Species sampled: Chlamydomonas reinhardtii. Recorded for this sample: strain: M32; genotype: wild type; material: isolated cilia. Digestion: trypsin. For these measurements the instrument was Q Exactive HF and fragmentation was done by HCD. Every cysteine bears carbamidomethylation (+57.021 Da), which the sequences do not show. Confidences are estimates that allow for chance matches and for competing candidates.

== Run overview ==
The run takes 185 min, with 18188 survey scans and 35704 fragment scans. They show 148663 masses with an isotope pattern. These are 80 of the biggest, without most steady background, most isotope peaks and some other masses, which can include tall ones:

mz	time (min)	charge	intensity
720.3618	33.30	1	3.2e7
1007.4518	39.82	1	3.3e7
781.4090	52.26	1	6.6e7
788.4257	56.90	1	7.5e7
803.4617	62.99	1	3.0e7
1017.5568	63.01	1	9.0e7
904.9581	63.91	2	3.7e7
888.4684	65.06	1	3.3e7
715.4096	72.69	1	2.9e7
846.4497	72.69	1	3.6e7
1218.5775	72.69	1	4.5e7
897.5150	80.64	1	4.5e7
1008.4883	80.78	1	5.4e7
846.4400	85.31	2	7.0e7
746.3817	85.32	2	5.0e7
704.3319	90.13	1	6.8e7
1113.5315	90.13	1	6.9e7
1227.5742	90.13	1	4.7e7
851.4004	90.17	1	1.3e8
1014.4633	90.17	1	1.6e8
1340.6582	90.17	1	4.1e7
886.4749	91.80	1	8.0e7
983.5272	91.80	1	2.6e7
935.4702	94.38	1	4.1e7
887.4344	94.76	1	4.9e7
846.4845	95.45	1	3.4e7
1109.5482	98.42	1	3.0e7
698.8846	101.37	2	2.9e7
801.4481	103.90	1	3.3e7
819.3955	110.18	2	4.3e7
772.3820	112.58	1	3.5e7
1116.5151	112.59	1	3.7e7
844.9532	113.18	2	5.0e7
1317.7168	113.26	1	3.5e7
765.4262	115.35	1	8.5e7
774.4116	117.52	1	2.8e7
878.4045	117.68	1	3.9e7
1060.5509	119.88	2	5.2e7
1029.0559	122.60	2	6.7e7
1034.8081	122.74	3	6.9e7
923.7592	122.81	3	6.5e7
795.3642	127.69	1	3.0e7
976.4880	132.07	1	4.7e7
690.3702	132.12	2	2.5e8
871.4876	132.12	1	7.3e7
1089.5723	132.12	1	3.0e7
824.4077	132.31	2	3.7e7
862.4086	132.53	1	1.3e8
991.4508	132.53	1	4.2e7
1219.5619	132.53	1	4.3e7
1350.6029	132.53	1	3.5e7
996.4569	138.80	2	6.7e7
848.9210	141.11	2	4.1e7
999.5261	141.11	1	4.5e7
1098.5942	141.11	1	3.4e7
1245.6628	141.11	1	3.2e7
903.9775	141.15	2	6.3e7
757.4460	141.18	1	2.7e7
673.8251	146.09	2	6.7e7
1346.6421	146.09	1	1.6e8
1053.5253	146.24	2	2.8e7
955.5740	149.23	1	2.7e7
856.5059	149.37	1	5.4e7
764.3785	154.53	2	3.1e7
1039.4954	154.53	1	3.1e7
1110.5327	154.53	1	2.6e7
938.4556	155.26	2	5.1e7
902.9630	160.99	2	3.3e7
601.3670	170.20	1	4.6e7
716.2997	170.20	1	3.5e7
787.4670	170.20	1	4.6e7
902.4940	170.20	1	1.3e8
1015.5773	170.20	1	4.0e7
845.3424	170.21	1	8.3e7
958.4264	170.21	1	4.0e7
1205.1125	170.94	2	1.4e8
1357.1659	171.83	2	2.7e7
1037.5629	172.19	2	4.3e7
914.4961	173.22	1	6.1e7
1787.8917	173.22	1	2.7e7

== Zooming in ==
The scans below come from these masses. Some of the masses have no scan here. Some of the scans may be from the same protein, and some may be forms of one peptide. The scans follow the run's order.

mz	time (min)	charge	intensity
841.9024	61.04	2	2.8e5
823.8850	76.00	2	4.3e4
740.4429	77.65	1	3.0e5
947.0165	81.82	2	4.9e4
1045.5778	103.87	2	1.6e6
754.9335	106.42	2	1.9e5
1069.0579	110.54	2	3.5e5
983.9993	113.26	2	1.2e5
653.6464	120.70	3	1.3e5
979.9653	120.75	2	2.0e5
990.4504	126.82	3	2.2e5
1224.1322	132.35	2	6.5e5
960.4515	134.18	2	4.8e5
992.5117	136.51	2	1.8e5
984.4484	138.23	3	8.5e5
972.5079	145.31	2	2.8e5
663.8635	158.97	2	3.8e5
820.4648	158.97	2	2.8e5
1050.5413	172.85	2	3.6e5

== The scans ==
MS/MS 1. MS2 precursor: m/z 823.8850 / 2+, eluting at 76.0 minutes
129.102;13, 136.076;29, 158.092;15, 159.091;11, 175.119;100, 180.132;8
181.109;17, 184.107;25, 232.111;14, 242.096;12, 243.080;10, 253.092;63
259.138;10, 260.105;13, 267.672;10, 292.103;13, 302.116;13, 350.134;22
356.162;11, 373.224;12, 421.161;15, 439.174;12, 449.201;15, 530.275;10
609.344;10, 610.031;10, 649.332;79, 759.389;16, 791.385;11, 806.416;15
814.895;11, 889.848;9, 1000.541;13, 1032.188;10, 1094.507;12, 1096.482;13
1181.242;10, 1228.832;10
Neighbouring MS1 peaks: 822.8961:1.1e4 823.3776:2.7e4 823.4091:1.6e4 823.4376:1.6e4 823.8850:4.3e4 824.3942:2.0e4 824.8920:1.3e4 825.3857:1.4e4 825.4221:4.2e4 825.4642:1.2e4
Candidate peptides:
1. HDWISDKDPYVDR via the M+1 peak, likely, 80%
From: Uncharacterized protein (CHLRE_10g424250v5, A8ICC1), if the peptide is right
What each peak is:
136.076,imm Y
158.092,y1-17
159.091,imm W
175.119,y1
253.092,b2
302.116,internal DW
421.161,b3-18
439.174,b3
649.332,y5
1094.507,b9

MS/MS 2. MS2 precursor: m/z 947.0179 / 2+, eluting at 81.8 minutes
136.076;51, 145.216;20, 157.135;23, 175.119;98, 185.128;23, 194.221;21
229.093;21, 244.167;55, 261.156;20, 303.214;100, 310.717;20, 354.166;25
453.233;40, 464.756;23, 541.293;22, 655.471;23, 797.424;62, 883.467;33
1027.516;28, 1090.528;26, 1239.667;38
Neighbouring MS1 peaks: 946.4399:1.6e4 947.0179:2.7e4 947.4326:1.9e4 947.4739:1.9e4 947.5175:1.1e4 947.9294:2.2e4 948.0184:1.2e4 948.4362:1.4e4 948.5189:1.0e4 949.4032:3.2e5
Candidate peptides:
1. AIAANNVVLETPPNADKR, very likely, 90%
From: Pherophorin domain-containing protein (CHLRE_24g755997v5, A0A2K3CN56)
What each peak is:
157.135,a2
175.119,y1
185.128,b2
229.093,internal NN
303.214,y2
797.424,y7
1027.516,y9
1239.667,y11

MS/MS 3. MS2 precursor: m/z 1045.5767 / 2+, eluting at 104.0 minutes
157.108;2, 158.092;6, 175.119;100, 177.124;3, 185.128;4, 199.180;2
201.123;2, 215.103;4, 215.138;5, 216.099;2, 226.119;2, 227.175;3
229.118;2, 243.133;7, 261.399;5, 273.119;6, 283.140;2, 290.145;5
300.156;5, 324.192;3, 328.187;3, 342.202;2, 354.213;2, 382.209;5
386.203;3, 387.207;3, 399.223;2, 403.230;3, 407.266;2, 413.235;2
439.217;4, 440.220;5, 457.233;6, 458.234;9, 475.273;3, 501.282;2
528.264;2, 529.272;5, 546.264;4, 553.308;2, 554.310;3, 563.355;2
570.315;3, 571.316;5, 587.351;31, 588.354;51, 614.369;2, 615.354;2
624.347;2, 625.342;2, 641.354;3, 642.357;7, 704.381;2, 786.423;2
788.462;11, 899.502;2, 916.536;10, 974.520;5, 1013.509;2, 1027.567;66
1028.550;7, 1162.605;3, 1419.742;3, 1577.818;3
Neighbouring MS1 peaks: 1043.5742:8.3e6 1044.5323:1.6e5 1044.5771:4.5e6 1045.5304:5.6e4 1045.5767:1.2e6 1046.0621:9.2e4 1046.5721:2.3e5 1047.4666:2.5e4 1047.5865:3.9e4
Candidate peptides:
1. LLASQSAGSISTPASITSAATR, very likely, 90%
From: Tyrosine specific protein phosphatases domain-containing protein (CHLRE_07g317150v5, A0A2K3DIS4)
What each peak is:
157.108,y1-18
158.092,y1-17
175.119,y1
199.180,a2
216.099,internal SAG
227.175,b2
399.223,internal ISTP
974.520,y10
1162.605,y12
1419.742,y15
1577.818,y17

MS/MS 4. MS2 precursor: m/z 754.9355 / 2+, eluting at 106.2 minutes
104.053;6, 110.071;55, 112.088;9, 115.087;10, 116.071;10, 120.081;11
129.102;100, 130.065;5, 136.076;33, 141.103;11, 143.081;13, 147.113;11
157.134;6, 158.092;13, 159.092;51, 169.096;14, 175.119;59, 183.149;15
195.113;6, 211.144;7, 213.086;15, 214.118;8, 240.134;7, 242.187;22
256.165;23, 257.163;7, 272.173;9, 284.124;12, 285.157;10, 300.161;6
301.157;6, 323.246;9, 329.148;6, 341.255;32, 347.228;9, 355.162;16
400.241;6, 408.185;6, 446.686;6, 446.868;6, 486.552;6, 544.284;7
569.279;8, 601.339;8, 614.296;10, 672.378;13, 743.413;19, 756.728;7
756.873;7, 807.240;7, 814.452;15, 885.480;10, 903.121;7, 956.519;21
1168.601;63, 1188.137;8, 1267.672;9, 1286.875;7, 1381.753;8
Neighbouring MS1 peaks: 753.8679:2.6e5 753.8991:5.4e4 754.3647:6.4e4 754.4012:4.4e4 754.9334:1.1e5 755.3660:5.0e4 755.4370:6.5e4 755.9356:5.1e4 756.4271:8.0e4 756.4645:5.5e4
Candidate peptides:
1. LKVPDAAAAAAAAAAAR, near certain, 99%
From: Calponin-homology (CH) domain-containing protein (CHLRE_10g418150v5, A0A2K3D8Z6)
What each peak is:
112.088,imm R-17
158.092,y1-17
175.119,y1
214.118,internal AAA
242.187,b2
284.124,internal PDA
285.157,internal AAAA
323.246,b3-18
341.255,b3
355.162,internal PDAA
601.339,y7
672.378,y8
743.413,y9
814.452,y10
885.480,y11
956.519,y12
1168.601,y14
1267.672,y15

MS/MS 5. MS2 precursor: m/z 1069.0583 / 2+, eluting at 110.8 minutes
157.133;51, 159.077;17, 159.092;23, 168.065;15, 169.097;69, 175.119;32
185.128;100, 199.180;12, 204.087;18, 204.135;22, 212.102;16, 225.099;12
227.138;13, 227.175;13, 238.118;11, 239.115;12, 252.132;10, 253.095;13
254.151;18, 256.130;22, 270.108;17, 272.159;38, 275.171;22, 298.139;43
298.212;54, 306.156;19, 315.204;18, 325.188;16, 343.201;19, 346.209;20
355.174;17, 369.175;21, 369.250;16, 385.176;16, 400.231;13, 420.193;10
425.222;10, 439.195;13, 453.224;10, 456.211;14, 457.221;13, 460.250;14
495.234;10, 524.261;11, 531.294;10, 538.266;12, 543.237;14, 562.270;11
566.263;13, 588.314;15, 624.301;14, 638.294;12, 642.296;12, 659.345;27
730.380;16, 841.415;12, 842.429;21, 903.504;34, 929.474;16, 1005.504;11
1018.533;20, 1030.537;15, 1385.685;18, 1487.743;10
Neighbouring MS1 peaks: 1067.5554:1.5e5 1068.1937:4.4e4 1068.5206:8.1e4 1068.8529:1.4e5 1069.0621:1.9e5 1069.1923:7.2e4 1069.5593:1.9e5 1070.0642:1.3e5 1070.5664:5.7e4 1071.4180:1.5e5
Candidate peptides:
1. AIIASPAEPAWTAQAAGANAAGK, near certain, 99%
From: Uncharacterized protein (CHLRE_04g215250v5, A0A2K3DTS5)
What each peak is:
157.133,a2
159.092,imm W
185.128,b2
204.135,y2
238.118,internal ASP-18
254.151,internal IAS-18
256.130,internal ASP
272.159,internal IAS
275.171,y3
298.139,internal PAE
298.212,b3
346.209,y4
355.174,internal PAW
369.175,internal AEPA
369.250,b4
460.250,y5
531.294,y6
588.314,y7
659.345,y8
730.380,y9
841.415,y18^2
903.504,b10-18
929.474,y11
1030.537,y12

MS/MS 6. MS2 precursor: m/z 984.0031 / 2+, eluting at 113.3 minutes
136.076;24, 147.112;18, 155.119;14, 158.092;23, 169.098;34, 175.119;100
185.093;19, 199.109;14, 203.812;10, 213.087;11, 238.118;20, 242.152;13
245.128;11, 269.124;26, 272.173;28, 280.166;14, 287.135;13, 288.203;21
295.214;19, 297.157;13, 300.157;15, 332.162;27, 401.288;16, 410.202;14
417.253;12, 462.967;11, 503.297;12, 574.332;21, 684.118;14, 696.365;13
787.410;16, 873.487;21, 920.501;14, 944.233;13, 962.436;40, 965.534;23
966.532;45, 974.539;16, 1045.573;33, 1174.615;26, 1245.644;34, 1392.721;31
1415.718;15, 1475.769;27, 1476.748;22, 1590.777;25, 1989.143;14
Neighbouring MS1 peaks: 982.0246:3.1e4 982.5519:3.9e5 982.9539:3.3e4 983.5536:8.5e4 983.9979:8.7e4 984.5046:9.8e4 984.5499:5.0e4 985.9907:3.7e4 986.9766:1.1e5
Candidate peptides:
1. KALDM[Oxidation]FAEATGLEASQLR, near certain, 99%
From: Uncharacterized protein (CHLRE_10g424250v5, A8ICC1)
What each peak is:
158.092,y1-17
175.119,y1
269.124,internal ASQ-18
287.135,internal ASQ
288.203,y2
295.214,b3-18
300.157,internal ALD
503.297,y4
574.332,y5
873.487,y8
974.539,y9
1045.573,y10
1174.615,y11
1245.644,y12
1392.721,y13
1475.769,y14-64
1590.777,y15-64

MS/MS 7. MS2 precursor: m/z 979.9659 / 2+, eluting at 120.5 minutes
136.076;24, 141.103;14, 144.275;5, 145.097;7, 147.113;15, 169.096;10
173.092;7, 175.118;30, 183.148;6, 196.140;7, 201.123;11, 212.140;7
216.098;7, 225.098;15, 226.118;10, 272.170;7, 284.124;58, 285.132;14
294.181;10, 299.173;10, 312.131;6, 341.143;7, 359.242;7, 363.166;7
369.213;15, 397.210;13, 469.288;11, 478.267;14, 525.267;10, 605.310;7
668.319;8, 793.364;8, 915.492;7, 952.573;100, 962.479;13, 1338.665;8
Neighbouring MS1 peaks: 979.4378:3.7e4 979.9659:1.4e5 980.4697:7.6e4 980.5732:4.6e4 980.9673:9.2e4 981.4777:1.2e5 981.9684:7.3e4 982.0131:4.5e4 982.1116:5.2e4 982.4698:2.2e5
Candidate peptides:
1. PADIQMHSFANAASSHFK, very likely, 90%
From: Calponin-homology (CH) domain-containing protein (CHLRE_10g418150v5, A0A2K3D8Z6)
What each peak is:
141.103,a2
147.113,y1
169.096,b2
284.124,b3
294.181,y2
312.131,internal SSH
369.213,a4
397.210,b4
525.267,b5
605.310,y5
793.364,b7

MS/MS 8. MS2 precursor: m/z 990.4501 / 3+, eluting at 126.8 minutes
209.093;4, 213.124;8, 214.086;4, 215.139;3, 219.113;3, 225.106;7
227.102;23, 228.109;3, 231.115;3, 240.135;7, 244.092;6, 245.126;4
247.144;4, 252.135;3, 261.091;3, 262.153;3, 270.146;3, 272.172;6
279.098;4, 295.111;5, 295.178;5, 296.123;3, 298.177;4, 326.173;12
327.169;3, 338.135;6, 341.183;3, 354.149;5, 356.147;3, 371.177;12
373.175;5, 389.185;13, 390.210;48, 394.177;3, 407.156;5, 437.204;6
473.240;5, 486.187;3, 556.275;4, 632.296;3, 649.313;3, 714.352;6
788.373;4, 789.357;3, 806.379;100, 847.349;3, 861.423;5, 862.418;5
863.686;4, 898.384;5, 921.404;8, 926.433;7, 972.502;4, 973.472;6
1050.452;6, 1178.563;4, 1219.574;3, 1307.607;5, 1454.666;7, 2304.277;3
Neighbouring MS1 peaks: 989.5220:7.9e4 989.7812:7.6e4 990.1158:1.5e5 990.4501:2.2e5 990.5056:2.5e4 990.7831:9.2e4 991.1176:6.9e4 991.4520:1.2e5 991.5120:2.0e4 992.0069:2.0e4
Candidate peptides:
1. KMEPEVFM[Oxidation]YDQVFEKEDPGFDGASR via the M+2 peak, very likely, 85%
From: Uncharacterized protein (CHLRE_10g424250v5, A8ICC1)
What each peak is:
209.093,internal EP-18
227.102,internal EP
244.092,internal DQ
245.126,y2-17
247.144,internal VF
261.091,internal ME
262.153,y2
279.098,internal YD
295.111,internal FM[Oxidation]
326.173,internal PEV
338.135,internal EPE-18
356.147,internal EPE
371.177,b3-18
373.175,internal KED
389.185,b3
390.210,y4
407.156,internal YDQ
473.240,internal PEVF
714.352,b6
788.373,y8-18
789.357,y8-17
806.379,y8
861.423,b7
921.404,y9
1050.452,y10
1178.563,y11
1307.607,y12
1454.666,y13

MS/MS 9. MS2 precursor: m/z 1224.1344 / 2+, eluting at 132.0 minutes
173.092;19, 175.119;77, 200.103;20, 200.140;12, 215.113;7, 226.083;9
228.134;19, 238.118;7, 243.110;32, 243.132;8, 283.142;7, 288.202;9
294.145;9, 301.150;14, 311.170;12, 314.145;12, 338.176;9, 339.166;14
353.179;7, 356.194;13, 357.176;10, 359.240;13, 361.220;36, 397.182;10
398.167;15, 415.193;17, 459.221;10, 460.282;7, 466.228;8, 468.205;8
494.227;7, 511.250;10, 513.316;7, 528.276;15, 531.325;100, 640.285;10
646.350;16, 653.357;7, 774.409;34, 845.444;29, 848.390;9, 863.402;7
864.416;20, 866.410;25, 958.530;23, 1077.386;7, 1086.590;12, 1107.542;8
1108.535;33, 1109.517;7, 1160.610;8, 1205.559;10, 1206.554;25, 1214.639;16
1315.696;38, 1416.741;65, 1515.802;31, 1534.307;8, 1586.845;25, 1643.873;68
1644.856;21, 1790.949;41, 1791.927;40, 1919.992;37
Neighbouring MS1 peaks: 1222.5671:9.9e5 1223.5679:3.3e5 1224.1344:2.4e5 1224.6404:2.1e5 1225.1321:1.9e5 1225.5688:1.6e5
Candidate peptides:
1. TAQNLEFGAVTTQQLAGADATALR, near certain, 99%
From: Calponin-homology (CH) domain-containing protein (CHLRE_10g418150v5, A0A2K3D8Z6)
What each peak is:
173.092,b2
175.119,y1
200.103,internal AQ
200.140,internal NL-28
215.113,internal QN-28
228.134,internal NL
243.110,internal QN
243.132,internal LE
283.142,b3-18
288.202,y2
301.150,b3
314.145,internal AQN
339.166,internal NLE-18
356.194,internal QNL
357.176,internal NLE
359.240,y3
397.182,b4-18
398.167,b4-17
415.193,b4
459.221,internal TTQQ
511.250,b5-17
513.316,y5-18
528.276,b5
531.325,y5
646.350,y6
774.409,y8
845.444,y9
958.530,y10
1086.590,y11
1214.639,y12
1315.696,y13
1416.741,y14
1515.802,y15
1586.845,y16
1643.873,y17
1790.949,y18
1919.992,y19

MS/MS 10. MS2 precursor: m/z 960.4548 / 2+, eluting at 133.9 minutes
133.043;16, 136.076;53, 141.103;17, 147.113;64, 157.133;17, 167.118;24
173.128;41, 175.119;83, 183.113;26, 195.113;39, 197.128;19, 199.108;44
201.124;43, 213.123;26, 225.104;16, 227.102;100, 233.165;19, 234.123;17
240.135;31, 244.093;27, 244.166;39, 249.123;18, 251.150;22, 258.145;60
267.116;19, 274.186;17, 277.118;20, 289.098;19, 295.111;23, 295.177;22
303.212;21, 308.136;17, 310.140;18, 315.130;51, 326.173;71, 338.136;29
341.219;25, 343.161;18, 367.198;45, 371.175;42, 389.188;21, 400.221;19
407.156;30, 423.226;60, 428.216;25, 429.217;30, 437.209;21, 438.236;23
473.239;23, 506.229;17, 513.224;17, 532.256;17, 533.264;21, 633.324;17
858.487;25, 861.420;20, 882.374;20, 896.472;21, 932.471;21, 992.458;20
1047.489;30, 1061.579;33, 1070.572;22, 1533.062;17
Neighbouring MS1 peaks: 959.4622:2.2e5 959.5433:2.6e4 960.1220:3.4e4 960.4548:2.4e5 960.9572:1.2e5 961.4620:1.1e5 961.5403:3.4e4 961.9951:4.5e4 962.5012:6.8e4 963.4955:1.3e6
Candidate peptides:
1. KMEPEVFMYDQVFEK, very likely, 90%
From: Uncharacterized protein (CHLRE_10g424250v5, A8ICC1)
What each peak is:
136.076,imm Y
147.113,y1
258.145,y2-18
371.175,b3-18
389.188,b3
423.226,y3
633.324,y5-17
861.420,b7
992.458,b8

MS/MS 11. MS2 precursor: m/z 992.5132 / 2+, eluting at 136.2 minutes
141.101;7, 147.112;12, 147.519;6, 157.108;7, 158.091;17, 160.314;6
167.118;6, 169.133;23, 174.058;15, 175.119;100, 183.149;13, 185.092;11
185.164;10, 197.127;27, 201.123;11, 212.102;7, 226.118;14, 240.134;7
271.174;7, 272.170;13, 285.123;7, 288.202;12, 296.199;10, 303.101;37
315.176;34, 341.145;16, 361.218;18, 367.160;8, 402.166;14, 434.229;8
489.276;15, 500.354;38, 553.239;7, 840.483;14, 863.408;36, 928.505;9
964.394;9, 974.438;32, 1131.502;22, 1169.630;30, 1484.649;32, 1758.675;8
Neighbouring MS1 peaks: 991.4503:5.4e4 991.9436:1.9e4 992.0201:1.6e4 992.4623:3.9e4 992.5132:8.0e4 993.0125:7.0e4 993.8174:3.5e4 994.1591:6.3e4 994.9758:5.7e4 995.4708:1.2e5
Candidate peptides:
1. [Acetyl]-MEVEAGRPMTPGADLVLR, very likely, 90%
From: Uncharacterized protein (CHLRE_04g215250v5, A0A2K3DTS5)
What each peak is:
157.108,y1-18
158.091,y1-17
174.058,b1
175.119,y1
226.118,internal PGA
271.174,y2-17
288.202,y2
303.101,b2
341.145,internal PGAD
402.166,b3
500.354,y4
840.483,y8
1169.630,y11
1484.649,b14

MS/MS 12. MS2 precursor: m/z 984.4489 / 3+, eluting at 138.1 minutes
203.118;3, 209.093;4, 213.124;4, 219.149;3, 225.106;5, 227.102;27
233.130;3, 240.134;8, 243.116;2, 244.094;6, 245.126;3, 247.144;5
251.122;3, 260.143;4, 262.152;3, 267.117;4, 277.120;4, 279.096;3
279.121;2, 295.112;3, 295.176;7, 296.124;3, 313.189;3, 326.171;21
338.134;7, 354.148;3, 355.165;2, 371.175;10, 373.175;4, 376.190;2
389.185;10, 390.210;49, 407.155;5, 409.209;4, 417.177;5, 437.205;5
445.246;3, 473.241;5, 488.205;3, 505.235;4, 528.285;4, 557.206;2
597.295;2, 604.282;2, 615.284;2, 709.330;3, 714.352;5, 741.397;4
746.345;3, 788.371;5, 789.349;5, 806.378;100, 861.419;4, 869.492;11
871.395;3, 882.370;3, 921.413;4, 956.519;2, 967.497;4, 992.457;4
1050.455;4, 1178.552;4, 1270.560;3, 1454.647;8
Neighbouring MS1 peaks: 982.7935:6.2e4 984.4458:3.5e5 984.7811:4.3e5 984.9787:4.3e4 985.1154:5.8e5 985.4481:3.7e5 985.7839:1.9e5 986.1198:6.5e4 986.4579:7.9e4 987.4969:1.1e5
Relative to scan 10, this peptide measures about 1031.43 Da heavier. Shared peaks include that scan's b3, b7 and b8. Moved by the same mass: scan 10's y1 to 1178.552 (y11 here), y3 to 1454.647 (y13 here).
Candidate peptides:
1. KMEPEVFMYDQVFEKEDPGFDGASR, near certain, 99%
From: Uncharacterized protein (CHLRE_10g424250v5, A8ICC1)
What each peak is:
209.093,internal EP-18
219.149,internal VF-28
227.102,internal EP
243.116,b2-17
244.094,internal DQ
245.126,y2-17
247.144,internal VF
260.143,b2
262.152,y2
267.117,internal MY-28
277.120,internal FE
279.096,internal YD
295.112,internal MY
326.171,internal PEV
355.165,y7^2
371.175,b3-18
373.175,internal KED
376.190,internal EVF
389.185,b3
390.210,y4
407.155,internal YDQ
417.177,internal DPGF
473.241,internal PEVF
488.205,y5-17
505.235,y5
557.206,internal FMYD
604.282,internal PEVFM
615.284,b5
709.330,y7
714.352,b6
788.371,y8-18
789.349,y8-17
806.378,y8
861.419,b7
921.413,y9
992.457,b8
1050.455,y10
1178.552,y11
1270.560,b10
1454.647,y13

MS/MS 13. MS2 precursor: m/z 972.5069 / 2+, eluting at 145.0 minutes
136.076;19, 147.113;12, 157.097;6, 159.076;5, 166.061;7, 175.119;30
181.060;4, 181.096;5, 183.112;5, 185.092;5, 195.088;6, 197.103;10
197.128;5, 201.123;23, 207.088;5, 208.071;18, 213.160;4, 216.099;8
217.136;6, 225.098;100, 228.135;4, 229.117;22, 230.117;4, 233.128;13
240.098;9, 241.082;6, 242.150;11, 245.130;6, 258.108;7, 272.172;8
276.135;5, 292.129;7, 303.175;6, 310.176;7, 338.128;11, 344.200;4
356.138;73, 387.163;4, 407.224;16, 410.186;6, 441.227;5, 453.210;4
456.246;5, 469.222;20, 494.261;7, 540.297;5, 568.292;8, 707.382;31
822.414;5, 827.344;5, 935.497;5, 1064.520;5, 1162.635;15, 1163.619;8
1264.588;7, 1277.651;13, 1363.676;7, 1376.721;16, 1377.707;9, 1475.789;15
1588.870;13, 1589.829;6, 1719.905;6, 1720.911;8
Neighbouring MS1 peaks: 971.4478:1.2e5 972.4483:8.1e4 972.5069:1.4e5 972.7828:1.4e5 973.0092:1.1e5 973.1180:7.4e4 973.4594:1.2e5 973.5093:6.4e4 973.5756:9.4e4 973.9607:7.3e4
Candidate peptides:
1. SHMLVVDNLLDLQYQR, near certain, 99%
From: Dynein regulatory complex subunit 2 (DRC2, A8JB22)
What each peak is:
136.076,imm Y
175.119,y1
197.103,a2
201.123,internal LD-28
207.088,b2-18
213.160,internal LV
217.136,internal ML-28
225.098,b2
228.135,internal NL
229.117,internal LD
242.150,internal LQ
245.130,internal ML
292.129,internal QY
303.175,y2
338.128,b3-18
344.200,internal MLV
356.138,b3
441.227,a4
456.246,internal DNLL
469.222,b4
540.297,a5
568.292,b5
707.382,y5
822.414,y6
935.497,y7
1162.635,y9
1277.651,y10
1376.721,y11
1475.789,y12
1588.870,y13
1719.905,y14
1720.911,y14 isotope

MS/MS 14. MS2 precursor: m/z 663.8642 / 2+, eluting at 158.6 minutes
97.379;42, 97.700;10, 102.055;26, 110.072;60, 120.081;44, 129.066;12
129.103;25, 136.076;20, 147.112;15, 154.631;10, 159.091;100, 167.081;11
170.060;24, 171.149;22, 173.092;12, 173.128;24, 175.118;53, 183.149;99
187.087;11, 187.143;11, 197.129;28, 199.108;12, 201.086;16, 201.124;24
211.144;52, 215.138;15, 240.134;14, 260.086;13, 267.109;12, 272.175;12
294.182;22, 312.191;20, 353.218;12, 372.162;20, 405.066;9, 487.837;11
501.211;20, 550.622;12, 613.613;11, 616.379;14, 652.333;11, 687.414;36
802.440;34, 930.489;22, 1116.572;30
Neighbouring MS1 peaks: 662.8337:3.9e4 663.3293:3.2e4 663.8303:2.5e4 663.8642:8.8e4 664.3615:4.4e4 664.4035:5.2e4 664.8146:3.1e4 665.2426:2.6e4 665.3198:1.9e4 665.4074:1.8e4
Candidate peptides:
1. PLWQDAAVATVR, near certain, 99%
From: Uncharacterized protein (CHLRE_04g215250v5, A0A2K3DTS5)
What each peak is:
159.091,imm W
175.118,y1
183.149,a2
211.144,b2
501.211,internal WQDA
616.379,y6
687.414,y7
802.440,y8
930.489,y9
1116.572,y10

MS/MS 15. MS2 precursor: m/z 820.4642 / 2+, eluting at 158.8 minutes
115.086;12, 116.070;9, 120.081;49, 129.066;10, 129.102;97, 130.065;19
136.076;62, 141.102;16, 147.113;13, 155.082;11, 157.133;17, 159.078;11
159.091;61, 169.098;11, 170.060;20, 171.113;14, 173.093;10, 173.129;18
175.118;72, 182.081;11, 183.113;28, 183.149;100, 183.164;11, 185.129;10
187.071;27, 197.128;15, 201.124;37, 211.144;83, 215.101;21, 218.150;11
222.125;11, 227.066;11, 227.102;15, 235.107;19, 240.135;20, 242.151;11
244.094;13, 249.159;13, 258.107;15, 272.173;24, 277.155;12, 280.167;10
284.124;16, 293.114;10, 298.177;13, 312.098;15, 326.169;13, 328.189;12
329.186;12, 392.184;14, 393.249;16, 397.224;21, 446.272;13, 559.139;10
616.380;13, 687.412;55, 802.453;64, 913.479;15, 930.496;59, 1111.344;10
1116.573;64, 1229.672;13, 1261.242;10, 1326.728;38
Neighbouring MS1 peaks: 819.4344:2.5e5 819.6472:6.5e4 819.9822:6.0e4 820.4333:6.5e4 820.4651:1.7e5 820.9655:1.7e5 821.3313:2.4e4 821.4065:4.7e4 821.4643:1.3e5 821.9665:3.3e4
Relative to scan 14, the neutral mass is about 313.20 Da heavier. The two peak together, so the shorter may have broken off the longer in the ion source. Shared peaks include that scan's y1, y6, y7, y8, y9 and y10.
Candidate peptides:
1. LSLPLWQDAAVATVR, near certain, 99%
From: Uncharacterized protein (CHLRE_04g215250v5, A0A2K3DTS5)
What each peak is:
159.091,imm W
173.129,a2
175.118,y1
183.113,b2-18
201.124,b2
242.151,internal AAV
258.107,internal DAA
280.167,internal SLP-18
298.177,internal SLP
393.249,b4-18
397.224,internal PLW
446.272,y4
616.380,y6
687.412,y7
802.453,y8
913.479,y9-17
930.496,y9
1116.573,y10
1229.672,y11
1326.728,y12

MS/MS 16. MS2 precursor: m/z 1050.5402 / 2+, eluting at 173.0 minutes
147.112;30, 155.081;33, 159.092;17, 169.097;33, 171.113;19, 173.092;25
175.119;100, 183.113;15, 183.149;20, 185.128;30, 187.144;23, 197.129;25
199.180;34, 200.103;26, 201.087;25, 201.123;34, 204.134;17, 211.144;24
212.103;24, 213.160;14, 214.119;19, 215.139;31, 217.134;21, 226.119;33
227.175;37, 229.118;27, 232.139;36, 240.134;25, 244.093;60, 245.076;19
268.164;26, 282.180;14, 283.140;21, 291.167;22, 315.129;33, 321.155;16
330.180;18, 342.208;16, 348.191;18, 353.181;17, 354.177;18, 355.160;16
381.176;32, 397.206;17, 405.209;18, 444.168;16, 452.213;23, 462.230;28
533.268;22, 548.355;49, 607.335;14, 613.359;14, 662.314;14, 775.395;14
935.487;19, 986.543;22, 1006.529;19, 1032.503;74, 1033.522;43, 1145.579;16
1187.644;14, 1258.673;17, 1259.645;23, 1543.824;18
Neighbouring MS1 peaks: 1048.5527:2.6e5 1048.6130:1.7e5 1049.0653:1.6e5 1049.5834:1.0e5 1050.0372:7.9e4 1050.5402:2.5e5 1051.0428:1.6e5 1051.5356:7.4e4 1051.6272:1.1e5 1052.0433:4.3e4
Candidate peptides:
1. DQAELDAVLWLALEAGGGSGK, very likely, 95%
From: Uncharacterized protein (CHLRE_04g215250v5, A0A2K3DTS5)
What each peak is:
147.112,y1
159.092,imm W
204.134,y2
244.093,b2
291.167,y3
315.129,b3
330.180,y4-18
348.191,y4
405.209,y5
444.168,b4
462.230,y6
533.268,y7
662.314,y8
775.395,y9
1145.579,y12
1258.673,y13
1543.824,y16

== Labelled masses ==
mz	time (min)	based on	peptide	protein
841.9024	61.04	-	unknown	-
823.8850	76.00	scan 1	HDWISDKDPYVDR via the M+1 peak (uncertain)	Uncharacterized protein (A8ICC1), if the peptide is right
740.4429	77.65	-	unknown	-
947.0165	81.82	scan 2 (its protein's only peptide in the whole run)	AIAANNVVLETPPNADKR	Pherophorin domain-containing protein (A0A2K3CN56) (rests on one peptide)
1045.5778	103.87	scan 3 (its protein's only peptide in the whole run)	LLASQSAGSISTPASITSAATR	Tyrosine specific protein phosphatases domain-containing protein (A0A2K3DIS4) (rests on one peptide)
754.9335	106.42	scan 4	LKVPDAAAAAAAAAAAR	Calponin-homology (CH) domain-containing protein (A0A2K3D8Z6)
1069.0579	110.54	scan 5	AIIASPAEPAWTAQAAGANAAGK	Uncharacterized protein (A0A2K3DTS5)
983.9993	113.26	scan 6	KALDM[Oxidation]FAEATGLEASQLR	Uncharacterized protein (A8ICC1)
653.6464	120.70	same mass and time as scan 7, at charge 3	PADIQMHSFANAASSHFK	Calponin-homology (CH) domain-containing protein (A0A2K3D8Z6)
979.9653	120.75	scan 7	PADIQMHSFANAASSHFK	Calponin-homology (CH) domain-containing protein (A0A2K3D8Z6)
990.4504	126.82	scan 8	KMEPEVFM[Oxidation]YDQVFEKEDPGFDGASR via the M+2 peak	Uncharacterized protein (A8ICC1)
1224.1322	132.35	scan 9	TAQNLEFGAVTTQQLAGADATALR	Calponin-homology (CH) domain-containing protein (A0A2K3D8Z6)
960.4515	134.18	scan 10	KMEPEVFMYDQVFEK	Uncharacterized protein (A8ICC1)
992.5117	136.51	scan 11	[Acetyl]-MEVEAGRPMTPGADLVLR	Uncharacterized protein (A0A2K3DTS5)
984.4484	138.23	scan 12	KMEPEVFMYDQVFEKEDPGFDGASR	Uncharacterized protein (A8ICC1)
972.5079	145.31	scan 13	SHMLVVDNLLDLQYQR	DRC2
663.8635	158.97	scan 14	PLWQDAAVATVR	Uncharacterized protein (A0A2K3DTS5)
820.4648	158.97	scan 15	LSLPLWQDAAVATVR	Uncharacterized protein (A0A2K3DTS5)
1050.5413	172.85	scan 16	DQAELDAVLWLALEAGGGSGK	Uncharacterized protein (A0A2K3DTS5)

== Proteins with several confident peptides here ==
- Scans 4, 7 and 9: 3 peptides of Calponin-homology (CH) domain-containing protein (CHLRE_10g418150v5, A0A2K3D8Z6). These scans cover residues 83-100, 153-169 and 191-214 of its 222 residues.
- Scans 5, 11, 14, 15 and 16: 5 peptides of Uncharacterized protein (CHLRE_04g215250v5, A0A2K3DTS5). These scans cover residues 1-18, 703-723, 841-863 and 1123-1137 of its 2462 residues.
- Scans 6, 8, 10 and 12: 3 peptides of Uncharacterized protein (CHLRE_10g424250v5, A8ICC1). These scans cover residues 130-147 and 151-175 of its 242 residues. Scan 1 may belong here too.